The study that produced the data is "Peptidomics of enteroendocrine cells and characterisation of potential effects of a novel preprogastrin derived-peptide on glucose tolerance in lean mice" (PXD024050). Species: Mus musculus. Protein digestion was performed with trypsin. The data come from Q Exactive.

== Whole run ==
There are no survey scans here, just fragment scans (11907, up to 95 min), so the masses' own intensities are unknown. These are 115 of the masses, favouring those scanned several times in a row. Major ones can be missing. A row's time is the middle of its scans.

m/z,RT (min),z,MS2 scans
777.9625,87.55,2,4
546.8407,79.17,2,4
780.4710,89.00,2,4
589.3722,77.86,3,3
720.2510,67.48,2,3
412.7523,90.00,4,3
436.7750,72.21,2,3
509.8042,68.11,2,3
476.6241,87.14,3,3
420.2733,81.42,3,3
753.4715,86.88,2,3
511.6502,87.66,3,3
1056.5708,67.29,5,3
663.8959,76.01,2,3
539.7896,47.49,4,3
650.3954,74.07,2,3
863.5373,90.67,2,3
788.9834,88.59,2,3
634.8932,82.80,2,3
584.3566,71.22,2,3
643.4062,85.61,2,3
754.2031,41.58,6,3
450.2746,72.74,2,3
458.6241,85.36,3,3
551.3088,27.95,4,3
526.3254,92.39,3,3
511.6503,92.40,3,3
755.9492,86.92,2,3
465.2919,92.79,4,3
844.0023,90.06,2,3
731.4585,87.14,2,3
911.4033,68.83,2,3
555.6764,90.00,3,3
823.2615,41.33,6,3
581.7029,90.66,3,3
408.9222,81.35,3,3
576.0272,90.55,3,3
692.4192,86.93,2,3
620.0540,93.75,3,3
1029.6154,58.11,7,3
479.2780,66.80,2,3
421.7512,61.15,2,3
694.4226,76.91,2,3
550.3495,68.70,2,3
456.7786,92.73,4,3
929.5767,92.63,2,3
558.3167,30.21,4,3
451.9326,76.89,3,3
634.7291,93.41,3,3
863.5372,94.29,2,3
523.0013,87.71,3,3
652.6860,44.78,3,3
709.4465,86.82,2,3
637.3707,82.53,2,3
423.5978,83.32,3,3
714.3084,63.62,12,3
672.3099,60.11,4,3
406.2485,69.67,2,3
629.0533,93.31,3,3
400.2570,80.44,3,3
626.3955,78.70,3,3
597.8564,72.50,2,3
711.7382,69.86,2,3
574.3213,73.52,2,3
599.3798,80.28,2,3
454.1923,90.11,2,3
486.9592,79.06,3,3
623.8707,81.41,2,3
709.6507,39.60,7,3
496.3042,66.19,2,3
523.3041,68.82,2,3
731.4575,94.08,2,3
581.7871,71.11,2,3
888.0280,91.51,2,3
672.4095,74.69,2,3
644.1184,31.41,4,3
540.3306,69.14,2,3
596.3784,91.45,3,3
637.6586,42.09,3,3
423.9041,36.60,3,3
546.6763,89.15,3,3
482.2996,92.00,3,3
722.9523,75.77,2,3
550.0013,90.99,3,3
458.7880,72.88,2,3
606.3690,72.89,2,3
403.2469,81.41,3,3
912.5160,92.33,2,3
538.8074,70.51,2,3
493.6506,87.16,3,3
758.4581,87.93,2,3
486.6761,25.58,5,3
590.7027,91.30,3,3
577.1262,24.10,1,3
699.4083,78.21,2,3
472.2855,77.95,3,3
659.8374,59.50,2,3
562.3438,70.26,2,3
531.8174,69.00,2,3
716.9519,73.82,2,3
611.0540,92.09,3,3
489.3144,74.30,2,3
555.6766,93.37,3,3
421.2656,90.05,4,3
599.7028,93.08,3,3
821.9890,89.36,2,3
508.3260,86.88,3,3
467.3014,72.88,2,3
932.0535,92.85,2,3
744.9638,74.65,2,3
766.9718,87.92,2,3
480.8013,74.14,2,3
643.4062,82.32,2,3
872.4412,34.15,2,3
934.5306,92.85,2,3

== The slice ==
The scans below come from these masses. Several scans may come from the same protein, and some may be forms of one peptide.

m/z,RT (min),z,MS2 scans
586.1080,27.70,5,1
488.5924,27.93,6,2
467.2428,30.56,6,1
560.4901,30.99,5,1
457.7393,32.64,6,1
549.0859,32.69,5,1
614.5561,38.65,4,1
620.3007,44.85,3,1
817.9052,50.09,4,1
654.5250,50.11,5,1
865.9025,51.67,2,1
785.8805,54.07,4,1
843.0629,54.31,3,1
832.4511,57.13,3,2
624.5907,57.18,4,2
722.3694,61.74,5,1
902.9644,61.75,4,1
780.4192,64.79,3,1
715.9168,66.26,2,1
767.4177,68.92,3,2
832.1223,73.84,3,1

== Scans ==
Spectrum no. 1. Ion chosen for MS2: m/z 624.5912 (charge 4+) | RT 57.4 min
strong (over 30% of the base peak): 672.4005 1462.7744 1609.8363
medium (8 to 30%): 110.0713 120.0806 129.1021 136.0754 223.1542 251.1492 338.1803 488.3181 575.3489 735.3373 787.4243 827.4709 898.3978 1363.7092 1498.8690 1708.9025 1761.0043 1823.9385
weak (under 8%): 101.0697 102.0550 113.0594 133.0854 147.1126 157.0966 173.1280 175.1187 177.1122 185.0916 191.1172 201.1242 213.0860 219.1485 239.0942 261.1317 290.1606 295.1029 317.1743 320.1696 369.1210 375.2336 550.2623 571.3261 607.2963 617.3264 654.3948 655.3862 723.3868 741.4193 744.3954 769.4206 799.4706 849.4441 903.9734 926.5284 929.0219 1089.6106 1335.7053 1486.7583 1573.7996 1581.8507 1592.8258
Assignments: 101.07 (Q immonium), 110.07 (H immonium), 120.08 (F immonium), 136.08 (Y immonium), 157.10 (internal SP-CO), 173.13 (internal LS-CO), 175.12 (y1), 185.09 (internal SP), 201.12 (internal LS), 213.09 (internal PD), 223.15 (a2), 251.15 (b2), 320.17 (b3-H2O), 338.18 (b3), 375.23 (y3), 488.32 (y4), 550.26 (b5), 575.35 (y5), 654.39 (y6-H2O), 672.40 (y6), 723.39 (b13-NH3++), 735.34 (b7), 741.42 (y13-NH3++), 769.42 (y7-H2O), 787.42 (y7), 799.47 (y14++), 898.40 (b8), 1335.71 (a12), 1363.71 (b12), 1462.77 (b13), 1498.87 (y13), 1581.85 (a14), 1592.83 (b14-NH3), 1609.84 (b14), 1708.90 (b15), 1761.00 (y15), 1823.94 (b16)
Potential peptides:
* HLSPDGQYVPRIVFVDPSLTVR (confidence 99%)
Source protein: Anterior gradient protein 2 homolog (Agr2, O88312)

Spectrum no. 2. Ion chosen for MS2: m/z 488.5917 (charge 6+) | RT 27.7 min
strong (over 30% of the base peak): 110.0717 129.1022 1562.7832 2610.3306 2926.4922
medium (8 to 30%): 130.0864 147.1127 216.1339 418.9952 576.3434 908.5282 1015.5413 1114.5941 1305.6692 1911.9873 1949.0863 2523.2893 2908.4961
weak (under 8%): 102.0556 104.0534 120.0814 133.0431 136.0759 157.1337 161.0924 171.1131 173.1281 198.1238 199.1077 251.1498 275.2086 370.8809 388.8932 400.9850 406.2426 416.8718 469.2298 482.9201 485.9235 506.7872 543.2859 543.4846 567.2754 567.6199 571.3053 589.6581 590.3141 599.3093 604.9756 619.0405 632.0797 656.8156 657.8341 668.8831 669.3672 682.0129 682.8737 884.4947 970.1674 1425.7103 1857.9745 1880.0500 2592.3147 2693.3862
Assignments: 102.06 (E immonium), 104.05 (M immonium), 110.07 (H immonium), 129.10 (y1-H2O), 130.09 (y1-NH3), 133.04 (C(cam) immonium), 147.11 (y1), 198.12 (b2-H2O), 199.11 (b2-NH3), 216.13 (b2), 251.15 (internal IH), 275.21 (y2), 406.24 (y7++), 567.28 (y14+++), 599.31 (y10++), 604.98 (y15+++), 656.82 (y11++), 682.87 (b12++), 884.49 (b8), 908.53 (y8), 1015.54 (b9), 1114.59 (b10), 1305.67 (y22++), 1425.71 (y12), 1562.78 (y13), 1911.99 (y16), 2523.29 (y21), 2592.31 (y22-H2O), 2610.33 (y22), 2693.39 (y23-H2O), 2926.49 (precursor)
Potential peptides:
* SKTSNRPLMVIHHLDEC[+57.0215]PHSQALKK (confidence 99%)
Source protein: Anterior gradient protein 2 homolog (Agr2, O88312)

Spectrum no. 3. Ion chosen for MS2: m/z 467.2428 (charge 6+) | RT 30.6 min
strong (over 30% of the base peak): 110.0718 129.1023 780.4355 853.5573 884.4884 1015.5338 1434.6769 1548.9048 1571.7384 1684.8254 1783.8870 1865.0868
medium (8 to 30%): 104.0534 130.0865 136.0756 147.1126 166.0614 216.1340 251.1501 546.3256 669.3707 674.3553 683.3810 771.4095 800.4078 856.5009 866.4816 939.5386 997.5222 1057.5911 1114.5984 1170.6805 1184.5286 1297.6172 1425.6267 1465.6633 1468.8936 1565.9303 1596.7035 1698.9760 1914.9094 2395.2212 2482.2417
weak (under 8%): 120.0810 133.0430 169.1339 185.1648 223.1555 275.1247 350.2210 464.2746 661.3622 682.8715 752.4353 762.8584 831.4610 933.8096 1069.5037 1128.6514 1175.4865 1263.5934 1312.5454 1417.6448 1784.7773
Relative to scan 2, this peptide measures about 128.09 Da lighter. The peaks in common include that scan's b2, b8, b9, b10, b12++ and y1. Moved by the same mass: that scan's y8 to 780.44 (y7 here), y12 to 1297.62 (y11 here), y13 to 1434.68 (y12 here), y16 to 1783.89 (y15 here), y21 to 2395.22 (y20 here).
Assignments: 104.05 (M immonium), 110.07 (H immonium), 129.10 (y1-H2O), 130.09 (y1-NH3), 133.04 (C(cam) immonium), 147.11 (y1), 216.13 (b2), 223.16 (internal IH-CO), 251.15 (internal IH), 275.12 (internal HH), 350.22 (internal VIH), 546.33 (y5), 674.36 (b6), 682.87 (b12++), 683.38 (y6), 771.41 (b7), 780.44 (y7), 856.50 (a8), 866.48 (b8-H2O), 884.49 (b8), 997.52 (b9-H2O), 1015.53 (b9), 1069.50 (y9), 1114.60 (b10), 1184.53 (y10), 1297.62 (y11), 1417.64 (y12-NH3), 1434.68 (y12), 1571.74 (y13), 1684.83 (y14), 1783.89 (y15), 1914.91 (y16), 2395.22 (y20), 2482.24 (y21)
Potential peptides:
* SKTSNRPLMVIHHLDEC[+57.0215]PHSQALK (confidence 99%)
Source protein: Anterior gradient protein 2 homolog (Agr2, O88312)

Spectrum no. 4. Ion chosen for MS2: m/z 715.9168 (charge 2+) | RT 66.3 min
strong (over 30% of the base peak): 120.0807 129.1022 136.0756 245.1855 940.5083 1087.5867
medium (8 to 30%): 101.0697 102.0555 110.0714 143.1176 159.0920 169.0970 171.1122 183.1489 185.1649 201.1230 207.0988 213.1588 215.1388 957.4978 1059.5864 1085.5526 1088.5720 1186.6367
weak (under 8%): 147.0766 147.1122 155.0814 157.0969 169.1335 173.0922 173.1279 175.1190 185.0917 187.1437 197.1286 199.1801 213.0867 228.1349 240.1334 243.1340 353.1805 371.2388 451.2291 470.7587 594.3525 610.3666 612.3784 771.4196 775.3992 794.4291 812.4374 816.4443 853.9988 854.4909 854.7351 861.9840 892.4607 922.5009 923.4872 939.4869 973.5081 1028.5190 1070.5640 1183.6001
Assignments: 101.07 (Q immonium), 102.06 (a1), 120.08 (F immonium), 185.16 (internal VL-CO), 213.16 (internal VL), 215.14 (a2), 243.13 (b2), 245.19 (y2), 353.18 (b3-H2O), 470.76 (b8++), 594.35 (b5-H2O), 612.38 (b5), 794.43 (b7-H2O), 812.44 (b7), 922.50 (b8-H2O), 923.49 (b8-NH3), 940.51 (b8), 1059.59 (a9), 1070.56 (b9-NH3), 1087.59 (b9), 1186.64 (b10)
Potential peptides:
* EIQKLAEQFVLL (confidence 99%)
Source protein: Anterior gradient protein 2 homolog (Agr2, O88312)

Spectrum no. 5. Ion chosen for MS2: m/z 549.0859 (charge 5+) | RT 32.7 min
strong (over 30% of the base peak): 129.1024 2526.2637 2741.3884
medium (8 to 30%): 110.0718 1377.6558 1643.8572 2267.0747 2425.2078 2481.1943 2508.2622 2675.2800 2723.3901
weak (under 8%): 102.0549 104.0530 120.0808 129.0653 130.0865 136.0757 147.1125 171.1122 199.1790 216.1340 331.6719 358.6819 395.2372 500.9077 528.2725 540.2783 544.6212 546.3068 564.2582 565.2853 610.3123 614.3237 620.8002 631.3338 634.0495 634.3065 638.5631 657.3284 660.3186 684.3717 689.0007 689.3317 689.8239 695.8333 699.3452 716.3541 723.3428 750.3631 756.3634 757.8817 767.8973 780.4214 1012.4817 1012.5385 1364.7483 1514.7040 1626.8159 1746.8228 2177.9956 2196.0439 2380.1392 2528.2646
Against scan 3, the neutral mass is about 57.02 Da lighter. Shared peaks include scan 3's b2, y1 and y7. Moved by the same mass: scan 3's y9 to 1012.48, y12 to 1377.66, y13 to 1514.70, y21 to 2425.21.
Assignments: 102.05 (E immonium), 104.05 (M immonium), 110.07 (H immonium), 129.10 (y1-H2O), 130.09 (y1-NH3), 147.11 (y1), 216.13 (b2), 564.26 (y10++), 620.80 (y11++), 657.33 (b6-NH3), 689.33 (y12++), 780.42 (y7), 1012.48 (y9), 1364.75 (b12), 1377.66 (y12), 1514.70 (y13), 2196.04 (b19), 2425.21 (y21), 2508.26 (y22-H2O), 2526.26 (y22), 2741.39 (precursor)
Potential peptides:
* SKTSNRPLMVIHHLDECPHSQALK (confidence 90%)
Source protein: Anterior gradient protein 2 homolog (Agr2, O88312)

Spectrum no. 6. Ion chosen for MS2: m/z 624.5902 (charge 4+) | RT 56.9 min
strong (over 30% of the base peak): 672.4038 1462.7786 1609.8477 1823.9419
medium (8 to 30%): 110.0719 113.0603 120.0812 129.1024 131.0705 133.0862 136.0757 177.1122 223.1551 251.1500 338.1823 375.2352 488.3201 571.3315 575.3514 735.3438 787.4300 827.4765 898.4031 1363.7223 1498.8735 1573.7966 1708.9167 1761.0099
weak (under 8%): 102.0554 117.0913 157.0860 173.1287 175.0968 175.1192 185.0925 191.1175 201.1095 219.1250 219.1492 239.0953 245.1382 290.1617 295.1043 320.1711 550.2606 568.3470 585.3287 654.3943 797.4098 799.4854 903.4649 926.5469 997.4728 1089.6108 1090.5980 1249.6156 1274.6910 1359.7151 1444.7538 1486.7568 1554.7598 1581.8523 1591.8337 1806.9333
Same precursor as scan 1. The peaks in common include that scan's y1, y3, y4, y5, y6, y7, y13 and y15.
Assignments: 110.07 (H immonium), 120.08 (F immonium), 136.08 (Y immonium), 175.12 (y1), 185.09 (internal SP), 223.16 (a2), 251.15 (b2), 320.17 (b3-H2O), 338.18 (b3), 375.24 (y3), 488.32 (y4), 550.26 (b5), 575.35 (y5), 654.39 (y6-H2O), 672.40 (y6), 735.34 (b7), 787.43 (y7), 898.40 (b8), 903.46 (b16-H2O++), 997.47 (b9), 1363.72 (b12), 1462.78 (b13), 1498.87 (y13), 1581.85 (a14), 1591.83 (b14-H2O), 1609.85 (b14), 1708.92 (b15), 1761.01 (y15), 1823.94 (b16)
Potential peptides:
* HLSPDGQYVPRIVFVDPSLTVR (confidence 99%)
Source protein: Anterior gradient protein 2 homolog (Agr2, O88312)

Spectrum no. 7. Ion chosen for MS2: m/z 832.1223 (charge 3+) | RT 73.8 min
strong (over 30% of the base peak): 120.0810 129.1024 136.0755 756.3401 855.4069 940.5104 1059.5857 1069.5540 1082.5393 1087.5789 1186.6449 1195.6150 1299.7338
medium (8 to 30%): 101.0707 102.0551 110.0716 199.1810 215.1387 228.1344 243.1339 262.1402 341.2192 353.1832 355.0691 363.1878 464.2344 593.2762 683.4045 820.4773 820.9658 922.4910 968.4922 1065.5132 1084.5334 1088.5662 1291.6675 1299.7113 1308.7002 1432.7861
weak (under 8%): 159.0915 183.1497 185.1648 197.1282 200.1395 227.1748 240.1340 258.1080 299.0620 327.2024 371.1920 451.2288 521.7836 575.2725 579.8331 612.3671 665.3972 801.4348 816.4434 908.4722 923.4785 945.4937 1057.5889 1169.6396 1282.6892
Compared with scan 4, this peptide measures about 1063.53 Da heavier. The peaks in common include scan 4's b2, b5, b8, b9 and b10. Shifted by that mass: that scan's y2 to 1308.70 (y11 here).
Assignments: 101.07 (Q immonium), 102.06 (a1), 120.08 (F immonium), 129.10 (y1-H2O), 136.08 (Y immonium), 199.18 (internal LL-CO), 200.14 (internal LN-CO), 215.14 (a2), 227.17 (internal LL), 228.13 (internal LN), 243.13 (b2), 258.11 (internal EQ), 262.14 (y2), 327.20 (internal NLV), 341.22 (internal LLN), 353.18 (b3-H2O), 363.19 (y3), 371.19 (b3), 464.23 (y4), 575.27 (y5-H2O), 593.28 (y5), 612.37 (b5), 665.40 (b6-H2O), 683.40 (b6), 756.34 (y6), 820.48 (b14++), 855.41 (y7), 922.49 (b8-H2O), 923.48 (b8-NH3), 940.51 (b8), 968.49 (y8), 1057.59 (b18-H2O++), 1059.59 (a9), 1065.51 (y9-NH3), 1069.55 (b9-H2O), 1082.54 (y9), 1087.58 (b9), 1186.64 (b10), 1195.62 (y10), 1282.69 (b11-NH3), 1291.67 (y11-NH3), 1299.73 (b11), 1308.70 (y11)
Potential peptides:
* EIQKLAEQFVLLNLVYETTDK (confidence 99%)
Source protein: Anterior gradient protein 2 homolog (Agr2, O88312)

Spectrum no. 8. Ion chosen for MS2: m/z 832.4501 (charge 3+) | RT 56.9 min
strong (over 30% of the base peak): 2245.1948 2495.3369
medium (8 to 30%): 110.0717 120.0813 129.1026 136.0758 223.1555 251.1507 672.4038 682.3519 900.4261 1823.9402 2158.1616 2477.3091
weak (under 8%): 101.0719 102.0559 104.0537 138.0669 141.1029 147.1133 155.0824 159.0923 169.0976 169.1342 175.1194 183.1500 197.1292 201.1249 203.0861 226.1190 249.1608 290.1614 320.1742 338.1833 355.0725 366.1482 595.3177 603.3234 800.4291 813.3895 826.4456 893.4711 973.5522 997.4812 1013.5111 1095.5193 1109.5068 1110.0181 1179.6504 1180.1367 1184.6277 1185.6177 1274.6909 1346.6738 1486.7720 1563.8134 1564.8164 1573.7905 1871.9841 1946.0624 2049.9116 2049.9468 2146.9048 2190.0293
The same neutral mass as scan 6, at another charge and at about the same time. Recurring here: scan 6's b2, b3, b9, b16, y1 and y6.
Assignments: 101.07 (Q immonium), 110.07 (H immonium), 120.08 (F immonium), 136.08 (Y immonium), 169.13 (internal VP-CO), 175.12 (y1), 197.13 (internal VP), 201.12 (internal LS), 223.16 (a2), 251.15 (b2), 320.17 (b3-H2O), 338.18 (b3), 672.40 (y6), 682.35 (b12++), 826.45 (precursor-H2O+++), 973.55 (y17++), 997.48 (b9), 1179.65 (y21++), 1346.67 (b12-NH3), 1823.94 (b16), 1946.06 (y17), 2158.16 (y19), 2245.19 (y20), 2495.34 (precursor)
Potential peptides:
* HLSPDGQYVPRIVFVDPSLTVR (confidence 90%)
Source protein: Anterior gradient protein 2 homolog (Agr2, O88312)

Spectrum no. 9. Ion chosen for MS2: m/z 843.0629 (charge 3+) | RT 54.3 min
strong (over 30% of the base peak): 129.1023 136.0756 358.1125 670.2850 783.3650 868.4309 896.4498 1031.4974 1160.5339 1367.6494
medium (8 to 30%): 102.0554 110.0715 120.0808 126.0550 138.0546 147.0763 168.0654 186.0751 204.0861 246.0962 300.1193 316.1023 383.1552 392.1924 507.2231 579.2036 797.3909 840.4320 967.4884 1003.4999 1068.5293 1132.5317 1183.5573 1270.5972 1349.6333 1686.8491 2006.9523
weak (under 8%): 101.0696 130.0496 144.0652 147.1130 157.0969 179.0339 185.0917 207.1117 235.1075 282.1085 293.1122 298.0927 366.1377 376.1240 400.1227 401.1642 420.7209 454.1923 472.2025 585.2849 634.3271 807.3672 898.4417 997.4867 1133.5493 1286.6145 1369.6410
Assignments: 102.06 (E immonium), 129.10 (y1-H2O), 136.08 (Y immonium), 147.11 (y1), 157.10 (internal PS-CO), 185.09 (internal PS), 207.11 (internal YA-CO), 235.11 (internal YA), 282.11 (internal PSD-H2O), 293.11 (internal YE), 300.12 (internal PSD), 392.19 (y3), 401.16 (internal PSDT), 472.20 (internal PSDTA), 507.22 (y4), 585.28 (internal PSDTAL), 634.33 (b5), 670.29 (y5), 783.37 (y6), 797.39 (b6), 807.37 (b14-H2O++), 840.43 (a7), 868.43 (b7), 896.45 (y7), 967.49 (y8), 1003.50 (a8), 1031.50 (b8), 1068.53 (y9), 1132.53 (a9), 1160.53 (b9), 1183.56 (y10), 1270.60 (y11), 1349.63 (y12-H2O), 1367.65 (y12), 2006.95 (y17)
Potential peptides:
* YSNRLYAYEPSDTALLYDNMK (confidence 99%)
Source protein: Anterior gradient protein 2 homolog (Agr2, O88312)

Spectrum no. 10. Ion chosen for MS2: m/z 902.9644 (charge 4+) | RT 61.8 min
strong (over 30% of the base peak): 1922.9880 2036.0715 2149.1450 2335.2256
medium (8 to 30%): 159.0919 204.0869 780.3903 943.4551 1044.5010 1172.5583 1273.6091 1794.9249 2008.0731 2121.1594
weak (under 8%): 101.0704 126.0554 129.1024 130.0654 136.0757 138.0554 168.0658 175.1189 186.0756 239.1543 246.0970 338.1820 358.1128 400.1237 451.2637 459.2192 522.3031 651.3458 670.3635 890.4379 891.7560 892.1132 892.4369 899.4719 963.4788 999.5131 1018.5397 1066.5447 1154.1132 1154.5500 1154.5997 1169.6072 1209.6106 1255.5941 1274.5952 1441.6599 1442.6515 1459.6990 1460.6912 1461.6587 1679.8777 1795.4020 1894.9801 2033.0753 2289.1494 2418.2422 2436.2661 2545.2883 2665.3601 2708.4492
Assignments: 101.07 (Q immonium), 136.08 (Y immonium), 159.09 (W immonium), 175.12 (y1), 338.18 (y2), 451.26 (y3), 522.30 (y4), 651.35 (y5), 780.39 (y6), 943.46 (y7), 1018.54 (b18++), 1044.50 (y8), 1154.55 (y9-H2O), 1172.56 (y9), 1255.59 (y10-H2O), 1273.61 (y10), 1441.66 (y11-H2O), 1442.65 (y11-NH3), 1459.70 (y11), 1460.69 (y11 isotope), 1679.88 (b15), 1794.92 (b16), 1894.98 (a17), 1922.99 (b17), 2008.07 (a18), 2036.07 (b18), 2121.16 (a19), 2149.15 (b19), 2335.23 (b20), 2418.24 (b21-H2O), 2436.27 (b21), 2665.36 (b23)
Potential peptides:
* DSRPKLPQTLSRGWGDQLIWTQTYEEALYR selected as M+1 (confidence 99%)
Source protein: Anterior gradient protein 2 homolog (Agr2, O88312)

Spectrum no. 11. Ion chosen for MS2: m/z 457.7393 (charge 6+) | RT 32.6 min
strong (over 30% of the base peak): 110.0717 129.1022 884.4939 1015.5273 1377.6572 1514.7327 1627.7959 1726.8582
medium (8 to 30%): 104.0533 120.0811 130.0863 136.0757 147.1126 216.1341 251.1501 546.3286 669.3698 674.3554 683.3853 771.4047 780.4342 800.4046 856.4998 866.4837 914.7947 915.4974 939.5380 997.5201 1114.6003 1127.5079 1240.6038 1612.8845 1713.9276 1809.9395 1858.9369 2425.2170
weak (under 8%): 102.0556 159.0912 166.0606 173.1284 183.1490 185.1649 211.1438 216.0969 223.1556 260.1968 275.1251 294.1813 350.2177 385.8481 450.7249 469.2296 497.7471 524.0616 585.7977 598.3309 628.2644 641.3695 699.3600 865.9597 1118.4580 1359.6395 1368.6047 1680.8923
The same neutral mass as scan 5, at another charge and at about the same time. Shared peaks include that scan's b2, y1, y7, y12, y13 and y21.
Assignments: 102.06 (E immonium), 104.05 (M immonium), 110.07 (H immonium), 129.10 (y1-H2O), 130.09 (y1-NH3), 147.11 (y1), 183.15 (internal PL-CO), 211.14 (internal PL), 216.10 (internal SQ), 216.13 (b2), 223.16 (internal IH-CO), 251.15 (internal IH), 260.20 (y2), 275.13 (internal HH), 350.22 (internal VIH), 497.75 (y9-H2O++), 546.33 (y5), 674.36 (b6), 683.39 (y6), 771.40 (b7), 780.43 (y7), 856.50 (a8), 866.48 (b8-H2O), 884.49 (b8), 997.52 (b9-H2O), 1015.53 (b9), 1114.60 (b10), 1127.51 (y10), 1240.60 (y11), 1359.64 (y12-H2O), 1377.66 (y12), 1514.73 (y13), 1627.80 (y14), 1726.86 (y15), 1858.94 (b16), 2425.22 (y21)
Potential peptides:
* SKTSNRPLMVIHHLDECPHSQALK (confidence 99%)
Source protein: Anterior gradient protein 2 homolog (Agr2, O88312)

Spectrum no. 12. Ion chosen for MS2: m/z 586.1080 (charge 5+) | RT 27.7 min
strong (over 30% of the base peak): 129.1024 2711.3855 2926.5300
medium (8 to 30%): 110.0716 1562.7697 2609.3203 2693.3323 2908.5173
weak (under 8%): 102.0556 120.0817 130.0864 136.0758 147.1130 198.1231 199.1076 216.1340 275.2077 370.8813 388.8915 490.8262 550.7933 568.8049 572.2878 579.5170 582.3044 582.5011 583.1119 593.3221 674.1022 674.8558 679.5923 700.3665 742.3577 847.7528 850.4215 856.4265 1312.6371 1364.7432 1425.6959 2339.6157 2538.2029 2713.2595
Same neutral mass as scan 2, in a different charge state and at about the same time. Recurring here: that scan's b2, y1, y2 and y13.
Assignments: 102.06 (E immonium), 110.07 (H immonium), 129.10 (y1-H2O), 130.09 (y1-NH3), 147.11 (y1), 198.12 (b2-H2O), 199.11 (b2-NH3), 216.13 (b2), 275.21 (y2), 582.50 (precursor-H2O^5), 850.42 (y14++), 1312.64 (y11), 1364.74 (b12), 1562.77 (y13), 2711.39 (y23), 2926.53 (precursor)
Potential peptides:
* SKTSNRPLMVIHHLDEC[+57.0215]PHSQALKK (confidence 90%)
Source protein: Anterior gradient protein 2 homolog (Agr2, O88312)

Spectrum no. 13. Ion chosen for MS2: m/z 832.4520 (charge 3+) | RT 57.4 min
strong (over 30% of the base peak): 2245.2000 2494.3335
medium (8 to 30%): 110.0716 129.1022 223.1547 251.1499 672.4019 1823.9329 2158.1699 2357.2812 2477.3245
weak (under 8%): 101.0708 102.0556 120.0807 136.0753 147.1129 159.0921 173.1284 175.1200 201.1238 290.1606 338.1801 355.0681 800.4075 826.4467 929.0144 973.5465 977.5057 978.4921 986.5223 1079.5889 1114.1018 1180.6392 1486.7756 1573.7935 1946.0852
Same neutral mass as scan 1, at another charge and at about the same time. Recurring here: scan 1's b2, b3, b16, y1 and y6.
Assignments: 101.07 (Q immonium), 110.07 (H immonium), 120.08 (F immonium), 136.08 (Y immonium), 173.13 (internal LS-CO), 175.12 (y1), 201.12 (internal LS), 223.15 (a2), 251.15 (b2), 338.18 (b3), 672.40 (y6), 826.45 (precursor-H2O+++), 973.55 (y17++), 1079.59 (y19++), 1114.10 (y20-H2O++), 1823.93 (b16), 1946.09 (y17), 2158.17 (y19), 2245.20 (y20)
Potential peptides:
* HLSPDGQYVPRIVFVDPSLTVR (confidence 60%)
Source protein: Anterior gradient protein 2 homolog (Agr2, O88312), if the peptide is right

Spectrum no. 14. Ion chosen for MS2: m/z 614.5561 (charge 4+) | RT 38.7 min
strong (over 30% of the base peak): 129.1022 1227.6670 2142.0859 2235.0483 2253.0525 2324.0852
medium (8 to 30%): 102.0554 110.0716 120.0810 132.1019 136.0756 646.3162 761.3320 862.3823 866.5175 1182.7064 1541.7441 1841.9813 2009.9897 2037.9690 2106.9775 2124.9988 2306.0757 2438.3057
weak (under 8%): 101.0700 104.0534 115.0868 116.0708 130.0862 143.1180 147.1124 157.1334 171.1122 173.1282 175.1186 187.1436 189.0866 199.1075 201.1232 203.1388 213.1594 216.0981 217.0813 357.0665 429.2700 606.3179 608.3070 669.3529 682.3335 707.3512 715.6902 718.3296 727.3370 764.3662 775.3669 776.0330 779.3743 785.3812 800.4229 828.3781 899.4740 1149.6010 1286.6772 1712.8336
Assignments: 101.07 (Q immonium), 102.06 (E immonium), 104.05 (M immonium), 110.07 (H immonium), 132.10 (y1), 189.09 (b2), 203.14 (y2), 775.37 (b20+++), 785.38 (y20+++), 899.47 (b8), 1149.60 (b10), 1286.68 (b11), 2037.97 (b17), 2106.98 (b18-H2O), 2125.00 (b18), 2235.05 (b19-H2O), 2253.05 (b19), 2306.08 (b20-H2O), 2324.09 (b20)
Potential peptides:
* TSNRPLMVIHHLDEC[+57.0215]PHSQAL (confidence 98%)
Source protein: Anterior gradient protein 2 homolog (Agr2, O88312)

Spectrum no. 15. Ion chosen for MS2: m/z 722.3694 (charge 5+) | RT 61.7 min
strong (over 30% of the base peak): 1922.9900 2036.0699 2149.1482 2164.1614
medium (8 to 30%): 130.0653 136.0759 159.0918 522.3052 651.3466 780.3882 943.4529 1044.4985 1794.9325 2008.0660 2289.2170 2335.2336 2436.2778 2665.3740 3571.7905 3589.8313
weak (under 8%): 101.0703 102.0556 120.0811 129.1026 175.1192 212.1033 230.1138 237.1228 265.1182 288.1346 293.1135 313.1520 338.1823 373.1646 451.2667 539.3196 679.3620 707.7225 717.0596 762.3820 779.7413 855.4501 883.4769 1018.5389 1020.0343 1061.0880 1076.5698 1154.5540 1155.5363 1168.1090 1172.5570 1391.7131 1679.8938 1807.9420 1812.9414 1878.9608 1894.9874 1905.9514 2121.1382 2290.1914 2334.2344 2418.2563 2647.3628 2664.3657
Assignments: 101.07 (Q immonium), 102.06 (E immonium), 136.08 (Y immonium), 159.09 (W immonium), 175.12 (y1), 212.10 (internal QT-H2O), 230.11 (internal QT), 237.12 (internal TY-CO), 265.12 (internal TY), 288.13 (internal WT), 293.11 (internal YE), 338.18 (y2), 451.27 (y3), 522.31 (y4), 651.35 (y5), 679.36 (b18+++), 717.06 (b19+++), 762.38 (y6-H2O), 780.39 (y6), 855.45 (b22+++), 943.45 (y7), 1018.54 (b18++), 1044.50 (y8), 1154.55 (y9-H2O), 1155.54 (y9-NH3), 1168.11 (b20++), 1172.56 (y9), 1679.89 (b15), 1794.93 (b16), 1894.99 (a17), 1905.95 (b17-NH3), 1922.99 (b17), 2008.07 (a18), 2036.07 (b18), 2149.15 (b19), 2335.23 (b20), 2418.26 (b21-H2O), 2436.28 (b21), 2647.36 (b23-H2O), 2665.37 (b23)
Potential peptides:
* DSRPKLPQTLSRGWGDQLIWTQTYEEALYR (confidence 99%)
Source protein: Anterior gradient protein 2 homolog (Agr2, O88312)

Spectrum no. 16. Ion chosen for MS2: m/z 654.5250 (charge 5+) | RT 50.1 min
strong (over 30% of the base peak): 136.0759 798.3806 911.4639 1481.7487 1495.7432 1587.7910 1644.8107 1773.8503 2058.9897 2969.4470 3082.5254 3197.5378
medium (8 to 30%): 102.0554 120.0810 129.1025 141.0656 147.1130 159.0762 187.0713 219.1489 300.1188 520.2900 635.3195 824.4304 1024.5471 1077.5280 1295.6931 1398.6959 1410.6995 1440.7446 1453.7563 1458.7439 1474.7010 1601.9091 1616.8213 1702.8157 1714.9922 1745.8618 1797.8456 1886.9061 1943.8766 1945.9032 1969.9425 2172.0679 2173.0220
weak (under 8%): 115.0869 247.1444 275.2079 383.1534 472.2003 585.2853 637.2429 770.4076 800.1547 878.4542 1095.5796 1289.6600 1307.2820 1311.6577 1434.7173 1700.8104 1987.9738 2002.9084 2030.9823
Assignments: 102.06 (E immonium), 129.10 (y1-H2O), 136.08 (Y immonium), 147.11 (y1), 159.08 (a2), 187.07 (b2), 275.21 (y2), 300.12 (internal PSD), 472.20 (internal PSDTA), 520.29 (y4), 585.29 (internal PSDTAL), 635.32 (y5), 798.38 (y6), 911.46 (y7), 1024.55 (y8), 1095.58 (y9), 1311.66 (y11), 1398.70 (y12), 1410.70 (b12), 1453.76 (a13), 1481.75 (b13), 1495.74 (y13), 1616.82 (a14), 1644.81 (b14), 1745.86 (a15), 1773.85 (b15), 2969.45 (y25), 3082.53 (y26), 3197.54 (y27)
Potential peptides:
* ADITGRYSNRLYAYEPSDTALLYDNMKK (confidence 99%)
Source protein: Anterior gradient protein 2 homolog (Agr2, O88312)

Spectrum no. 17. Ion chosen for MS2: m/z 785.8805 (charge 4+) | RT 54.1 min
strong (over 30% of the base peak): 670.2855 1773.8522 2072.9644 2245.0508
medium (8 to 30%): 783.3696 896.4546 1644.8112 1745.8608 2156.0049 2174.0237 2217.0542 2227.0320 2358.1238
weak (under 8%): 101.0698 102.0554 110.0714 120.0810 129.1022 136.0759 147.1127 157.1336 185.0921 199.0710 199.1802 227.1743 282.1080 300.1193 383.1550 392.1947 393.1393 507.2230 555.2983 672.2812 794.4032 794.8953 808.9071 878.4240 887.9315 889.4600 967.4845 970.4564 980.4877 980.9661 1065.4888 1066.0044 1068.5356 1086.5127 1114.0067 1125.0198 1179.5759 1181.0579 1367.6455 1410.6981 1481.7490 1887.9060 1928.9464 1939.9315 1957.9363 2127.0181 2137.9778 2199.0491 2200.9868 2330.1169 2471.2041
Relative to scan 16, this peptide measures about 128.10 Da lighter. Recurring here: that scan's b12, b13, b14, b15 and y1. Shifted by that mass: scan 16's y4 to 392.19 (y3 here), y5 to 507.22 (y4 here), y6 to 670.29 (y5 here), y7 to 783.37 (y6 here), y8 to 896.45 (y7 here).
Assignments: 102.06 (E immonium), 129.10 (y1-H2O), 136.08 (Y immonium), 147.11 (y1), 185.09 (internal PS), 199.18 (internal LL-CO), 227.17 (internal LL), 282.11 (internal PSD-H2O), 300.12 (internal PSD), 392.19 (y3), 393.14 (internal YDN), 507.22 (y4), 670.29 (y5), 783.37 (y6), 878.42 (b15-H2O++), 896.45 (y7), 967.48 (y8), 1068.54 (y9), 1179.58 (b21++), 1367.65 (y12), 1410.70 (b12), 1481.75 (b13), 1644.81 (b14), 1745.86 (a15), 1773.85 (b15), 1939.93 (b17-H2O), 1957.94 (b17), 2072.96 (b18), 2156.00 (b19-H2O), 2174.02 (b19), 2217.05 (a20), 2227.03 (b20-H2O), 2245.05 (b20), 2358.12 (b21), 2471.20 (b22)
Potential peptides:
* ADITGRYSNRLYAYEPSDTALLYDNMK (confidence 99%)
Source protein: Anterior gradient protein 2 homolog (Agr2, O88312)

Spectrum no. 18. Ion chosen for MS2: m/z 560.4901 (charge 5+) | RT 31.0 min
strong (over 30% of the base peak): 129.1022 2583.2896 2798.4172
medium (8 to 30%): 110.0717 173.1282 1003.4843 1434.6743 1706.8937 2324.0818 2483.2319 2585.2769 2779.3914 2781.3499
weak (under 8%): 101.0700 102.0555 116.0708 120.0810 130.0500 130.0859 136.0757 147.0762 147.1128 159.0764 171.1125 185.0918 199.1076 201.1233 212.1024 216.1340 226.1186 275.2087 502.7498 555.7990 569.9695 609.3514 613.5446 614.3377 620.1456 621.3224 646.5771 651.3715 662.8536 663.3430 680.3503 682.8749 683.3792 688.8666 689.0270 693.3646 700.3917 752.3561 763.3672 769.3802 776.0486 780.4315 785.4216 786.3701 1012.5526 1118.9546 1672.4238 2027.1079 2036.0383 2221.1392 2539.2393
Same neutral mass as scan 3, in a different charge state and at about the same time. Recurring here: that scan's b2, b12++, y1, y6, y7 and y12.
Assignments: 101.07 (Q immonium), 102.06 (E immonium), 110.07 (H immonium), 129.10 (y1-H2O), 130.09 (y1-NH3), 147.11 (y1), 199.11 (b2-NH3), 216.13 (b2), 614.34 (b11++), 682.87 (b12++), 683.38 (y6), 780.43 (y7), 786.37 (y13++), 1434.67 (y12), 2539.24 (b22), 2583.29 (y22), 2798.42 (precursor)
Potential peptides:
* SKTSNRPLMVIHHLDEC[+57.0215]PHSQALK (confidence 90%)
Source protein: Anterior gradient protein 2 homolog (Agr2, O88312)

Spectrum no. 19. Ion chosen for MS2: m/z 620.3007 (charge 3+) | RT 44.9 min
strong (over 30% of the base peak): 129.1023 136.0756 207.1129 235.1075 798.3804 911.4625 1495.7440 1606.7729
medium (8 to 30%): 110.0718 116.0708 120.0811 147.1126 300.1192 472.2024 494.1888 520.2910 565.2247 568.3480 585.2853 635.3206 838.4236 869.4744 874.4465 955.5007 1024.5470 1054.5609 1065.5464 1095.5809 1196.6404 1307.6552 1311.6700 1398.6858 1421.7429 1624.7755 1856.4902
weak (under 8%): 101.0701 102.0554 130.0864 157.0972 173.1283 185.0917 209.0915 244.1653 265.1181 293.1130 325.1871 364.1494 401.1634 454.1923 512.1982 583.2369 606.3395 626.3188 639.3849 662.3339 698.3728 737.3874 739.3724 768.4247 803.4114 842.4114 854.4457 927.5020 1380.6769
Relative to scan 16, this peptide measures about 1409.71 Da lighter. Shared peaks include that scan's y5, y6, y7, y8, y9, y11, y12 and y13. Shifted by that mass: that scan's b14 to 235.11 (b2 here), b15 to 364.15 (b3 here).
Assignments: 102.06 (E immonium), 129.10 (y1-H2O), 130.09 (y1-NH3), 136.08 (Y immonium), 147.11 (y1), 157.10 (internal PS-CO), 185.09 (internal PS), 207.11 (a2), 235.11 (b2), 265.12 (internal YE-CO), 293.11 (internal YE), 300.12 (internal PSD), 364.15 (b3), 401.16 (internal PSDT), 472.20 (internal PSDTA), 520.29 (y4), 585.29 (internal PSDTAL), 635.32 (y5), 739.37 (y13-H2O++), 798.38 (y6), 911.46 (y7), 1024.55 (y8), 1095.58 (y9), 1196.64 (y10), 1311.67 (y11), 1380.68 (y12-H2O), 1398.69 (y12), 1495.74 (y13), 1606.77 (y14-H2O), 1624.78 (y14)
Potential peptides:
* AYEPSDTALLYDNMKK (confidence 99%)
Source protein: Anterior gradient protein 2 homolog (Agr2, O88312)

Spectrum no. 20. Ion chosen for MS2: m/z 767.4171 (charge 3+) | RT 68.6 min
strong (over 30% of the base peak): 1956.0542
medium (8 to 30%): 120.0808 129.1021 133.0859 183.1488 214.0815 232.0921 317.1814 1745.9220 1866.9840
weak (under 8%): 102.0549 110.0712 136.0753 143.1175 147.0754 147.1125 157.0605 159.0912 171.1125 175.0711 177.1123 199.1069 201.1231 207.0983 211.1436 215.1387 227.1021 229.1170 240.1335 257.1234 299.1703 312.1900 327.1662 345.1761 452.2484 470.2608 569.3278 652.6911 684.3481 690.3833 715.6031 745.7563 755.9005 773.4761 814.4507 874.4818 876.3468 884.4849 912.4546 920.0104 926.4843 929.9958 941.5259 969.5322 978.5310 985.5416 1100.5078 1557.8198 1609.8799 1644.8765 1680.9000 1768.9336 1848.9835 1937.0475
Assignments: 136.08 (Y immonium), 143.12 (K(ac) immonium), 147.08 (a2), 157.06 (b2-H2O), 171.11 (y1-H2O), 175.07 (b2), 201.12 (internal LD-CO), 214.08 (b3-H2O), 229.12 (internal LD), 232.09 (b3), 317.18 (a4), 327.17 (b4-H2O), 345.18 (b4), 969.53 (y17-H2O++), 978.53 (y17++), 1956.05 (y17)
Potential peptides:
* SSGLLASPVLDSPKQYQNILK[+42.0106] (confidence 30%)
* SSGLLASPVLDSPK[+42.0106]QYQNILK (confidence 20%)
Source protein: Pleckstrin homology domain-containing family M member 3 (Plekhm3, Q8BM47), if the peptide is right

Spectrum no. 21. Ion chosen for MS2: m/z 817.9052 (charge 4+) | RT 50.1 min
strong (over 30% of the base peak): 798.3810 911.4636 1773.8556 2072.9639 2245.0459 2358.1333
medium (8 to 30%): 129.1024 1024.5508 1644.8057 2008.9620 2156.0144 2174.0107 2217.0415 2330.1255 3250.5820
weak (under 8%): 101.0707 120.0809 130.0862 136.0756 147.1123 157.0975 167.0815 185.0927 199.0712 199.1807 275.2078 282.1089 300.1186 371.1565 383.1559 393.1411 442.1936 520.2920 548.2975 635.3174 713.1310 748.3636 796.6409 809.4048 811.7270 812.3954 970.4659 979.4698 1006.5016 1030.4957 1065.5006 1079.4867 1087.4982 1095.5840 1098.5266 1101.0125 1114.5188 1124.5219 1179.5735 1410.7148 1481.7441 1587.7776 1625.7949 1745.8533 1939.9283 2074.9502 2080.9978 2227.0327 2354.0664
The same neutral mass as scan 16, at another charge and at about the same time. The peaks in common include that scan's y1, y2, y4, y5, y6, y7, y8 and y9.
Assignments: 129.10 (y1-H2O), 130.09 (y1-NH3), 136.08 (Y immonium), 147.11 (y1), 157.10 (internal PS-CO), 167.08 (internal PS-H2O), 185.09 (internal PS), 275.21 (y2), 282.11 (internal PSD-H2O), 300.12 (internal PSD), 393.14 (internal YDN), 520.29 (y4), 548.30 (y9++), 635.32 (y5), 798.38 (y6), 911.46 (y7), 970.47 (b17-H2O++), 979.47 (b17++), 1024.55 (y8), 1087.50 (b19++), 1095.58 (y9), 1114.52 (b20-NH3++), 1179.57 (b21++), 1410.71 (b12), 1481.74 (b13), 1644.81 (b14), 1745.85 (a15), 1773.86 (b15), 1939.93 (b17-H2O), 2072.96 (b18), 2156.01 (b19-H2O), 2174.01 (b19), 2217.04 (a20), 2227.03 (b20-H2O), 2245.05 (b20), 2330.13 (a21), 2358.13 (b21)
Potential peptides:
* ADITGRYSNRLYAYEPSDTALLYDNMKK (confidence 99%)
Source protein: Anterior gradient protein 2 homolog (Agr2, O88312)

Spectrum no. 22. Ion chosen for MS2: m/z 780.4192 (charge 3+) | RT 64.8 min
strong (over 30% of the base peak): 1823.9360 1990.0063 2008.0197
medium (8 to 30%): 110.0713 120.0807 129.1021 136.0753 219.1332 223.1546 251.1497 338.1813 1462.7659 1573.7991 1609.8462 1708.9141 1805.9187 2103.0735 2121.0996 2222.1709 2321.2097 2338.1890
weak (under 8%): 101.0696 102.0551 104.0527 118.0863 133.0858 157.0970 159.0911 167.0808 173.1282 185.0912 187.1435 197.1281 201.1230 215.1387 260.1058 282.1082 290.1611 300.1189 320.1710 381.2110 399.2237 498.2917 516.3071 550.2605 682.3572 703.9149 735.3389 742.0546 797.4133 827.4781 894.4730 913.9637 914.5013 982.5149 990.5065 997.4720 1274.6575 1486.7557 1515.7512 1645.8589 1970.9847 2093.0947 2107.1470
Against scan 8, the neutral mass is about 156.09 Da lighter. The peaks in common include that scan's b2, b3, b9, b12++ and b16. Moved by the same mass: scan 8's y6 to 516.31 (y5 here).
Assignments: 101.07 (Q immonium), 110.07 (H immonium), 118.09 (y1), 120.08 (F immonium), 136.08 (Y immonium), 157.10 (internal SP-CO), 167.08 (internal SP-H2O), 185.09 (internal SP), 187.14 (internal LT-CO), 197.13 (internal VP), 201.12 (y2-H2O), 215.14 (internal LT), 219.13 (y2), 223.15 (a2), 251.15 (b2), 282.11 (internal SPD-H2O), 300.12 (internal SPD), 320.17 (b3-H2O), 338.18 (b3), 399.22 (internal PSLT), 498.29 (y5-H2O), 516.31 (y5), 550.26 (b5), 682.36 (b12++), 735.34 (b7), 997.47 (b9), 1462.77 (b13), 1609.85 (b14), 1708.91 (b15), 1805.92 (b16-H2O), 1823.94 (b16), 1990.01 (b18-H2O), 2008.02 (b18), 2121.10 (b19), 2222.17 (b20)
Potential peptides:
* HLSPDGQYVPRIVFVDPSLTV (confidence 99%)
Source protein: Anterior gradient protein 2 homolog (Agr2, O88312)

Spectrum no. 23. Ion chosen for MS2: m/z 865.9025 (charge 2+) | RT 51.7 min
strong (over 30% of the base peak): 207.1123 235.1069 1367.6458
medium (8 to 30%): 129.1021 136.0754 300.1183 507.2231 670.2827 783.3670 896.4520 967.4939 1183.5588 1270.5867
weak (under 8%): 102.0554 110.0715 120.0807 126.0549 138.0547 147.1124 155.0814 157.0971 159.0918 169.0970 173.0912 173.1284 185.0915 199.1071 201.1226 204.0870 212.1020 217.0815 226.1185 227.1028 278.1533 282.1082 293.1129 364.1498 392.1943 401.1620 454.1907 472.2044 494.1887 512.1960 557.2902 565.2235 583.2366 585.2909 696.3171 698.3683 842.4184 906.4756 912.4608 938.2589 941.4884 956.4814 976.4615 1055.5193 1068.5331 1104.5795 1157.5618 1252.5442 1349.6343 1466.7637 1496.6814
Against scan 19, this peptide measures about 128.09 Da lighter. The peaks in common include scan 19's b2, b3 and y1. Shifted by that mass: scan 19's y4 to 392.19 (y3 here), y5 to 507.22 (y4 here), y6 to 670.28 (y5 here), y7 to 783.37 (y6 here), y8 to 896.45 (y7 here).
Assignments: 102.06 (E immonium), 129.10 (y1-H2O), 136.08 (Y immonium), 147.11 (y1), 155.08 (internal TA-H2O), 157.10 (internal PS-CO), 173.09 (internal TA), 185.09 (internal PS), 199.11 (internal EP-CO), 207.11 (a2), 217.08 (internal DT), 227.10 (internal EP), 235.11 (b2), 278.15 (y2), 282.11 (internal PSD-H2O), 293.11 (internal YE), 300.12 (internal PSD), 364.15 (b3), 392.19 (y3), 401.16 (internal PSDT), 472.20 (internal PSDTA), 507.22 (y4), 670.28 (y5), 783.37 (y6), 896.45 (y7), 967.49 (y8), 1068.53 (y9), 1183.56 (y10), 1270.59 (y11), 1349.63 (y12-H2O), 1367.65 (y12), 1496.68 (y13)
Potential peptides:
* AYEPSDTALLYDNMK (confidence 99%)
Source protein: Anterior gradient protein 2 homolog (Agr2, O88312)

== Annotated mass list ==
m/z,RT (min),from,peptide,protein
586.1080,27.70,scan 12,SKTSNRPLMVIHHLDEC[+57.0215]PHSQALKK,Agr2
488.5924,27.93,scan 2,SKTSNRPLMVIHHLDEC[+57.0215]PHSQALKK,Agr2
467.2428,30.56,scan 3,SKTSNRPLMVIHHLDEC[+57.0215]PHSQALK,Agr2
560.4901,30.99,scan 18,SKTSNRPLMVIHHLDEC[+57.0215]PHSQALK,Agr2
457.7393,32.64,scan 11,SKTSNRPLMVIHHLDECPHSQALK,Agr2
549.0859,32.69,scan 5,SKTSNRPLMVIHHLDECPHSQALK,Agr2
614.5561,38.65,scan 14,TSNRPLMVIHHLDEC[+57.0215]PHSQAL,Agr2
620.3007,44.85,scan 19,AYEPSDTALLYDNMKK,Agr2
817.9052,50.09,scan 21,ADITGRYSNRLYAYEPSDTALLYDNMKK,Agr2
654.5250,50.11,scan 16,ADITGRYSNRLYAYEPSDTALLYDNMKK,Agr2
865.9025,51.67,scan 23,AYEPSDTALLYDNMK,Agr2
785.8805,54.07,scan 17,ADITGRYSNRLYAYEPSDTALLYDNMK,Agr2
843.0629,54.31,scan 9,YSNRLYAYEPSDTALLYDNMK,Agr2
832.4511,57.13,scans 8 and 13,HLSPDGQYVPRIVFVDPSLTVR,Agr2
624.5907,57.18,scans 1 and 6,HLSPDGQYVPRIVFVDPSLTVR,Agr2
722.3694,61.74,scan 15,DSRPKLPQTLSRGWGDQLIWTQTYEEALYR,Agr2
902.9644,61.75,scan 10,DSRPKLPQTLSRGWGDQLIWTQTYEEALYR selected as M+1,Agr2
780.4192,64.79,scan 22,HLSPDGQYVPRIVFVDPSLTV,Agr2
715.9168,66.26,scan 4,EIQKLAEQFVLL,Agr2
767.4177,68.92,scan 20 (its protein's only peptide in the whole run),SSGLLASPVLDSPKQYQNILK[+42.0106] (only a guess),"Plekhm3, if the peptide is right (rests on one peptide)"
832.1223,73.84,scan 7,EIQKLAEQFVLLNLVYETTDK,Agr2

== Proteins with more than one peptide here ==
- Scans 1, 2, 3, 4, 5, 6, 7, 8, 9, 10, 11, 12, 14, 15, 16, 17, 18, 19, 21, 22 and 23: 13 peptides of Anterior gradient protein 2 homolog (Agr2, O88312). These scans cover residues 35-89 and 96-166 of its 175 residues. Scan 13 may belong here too.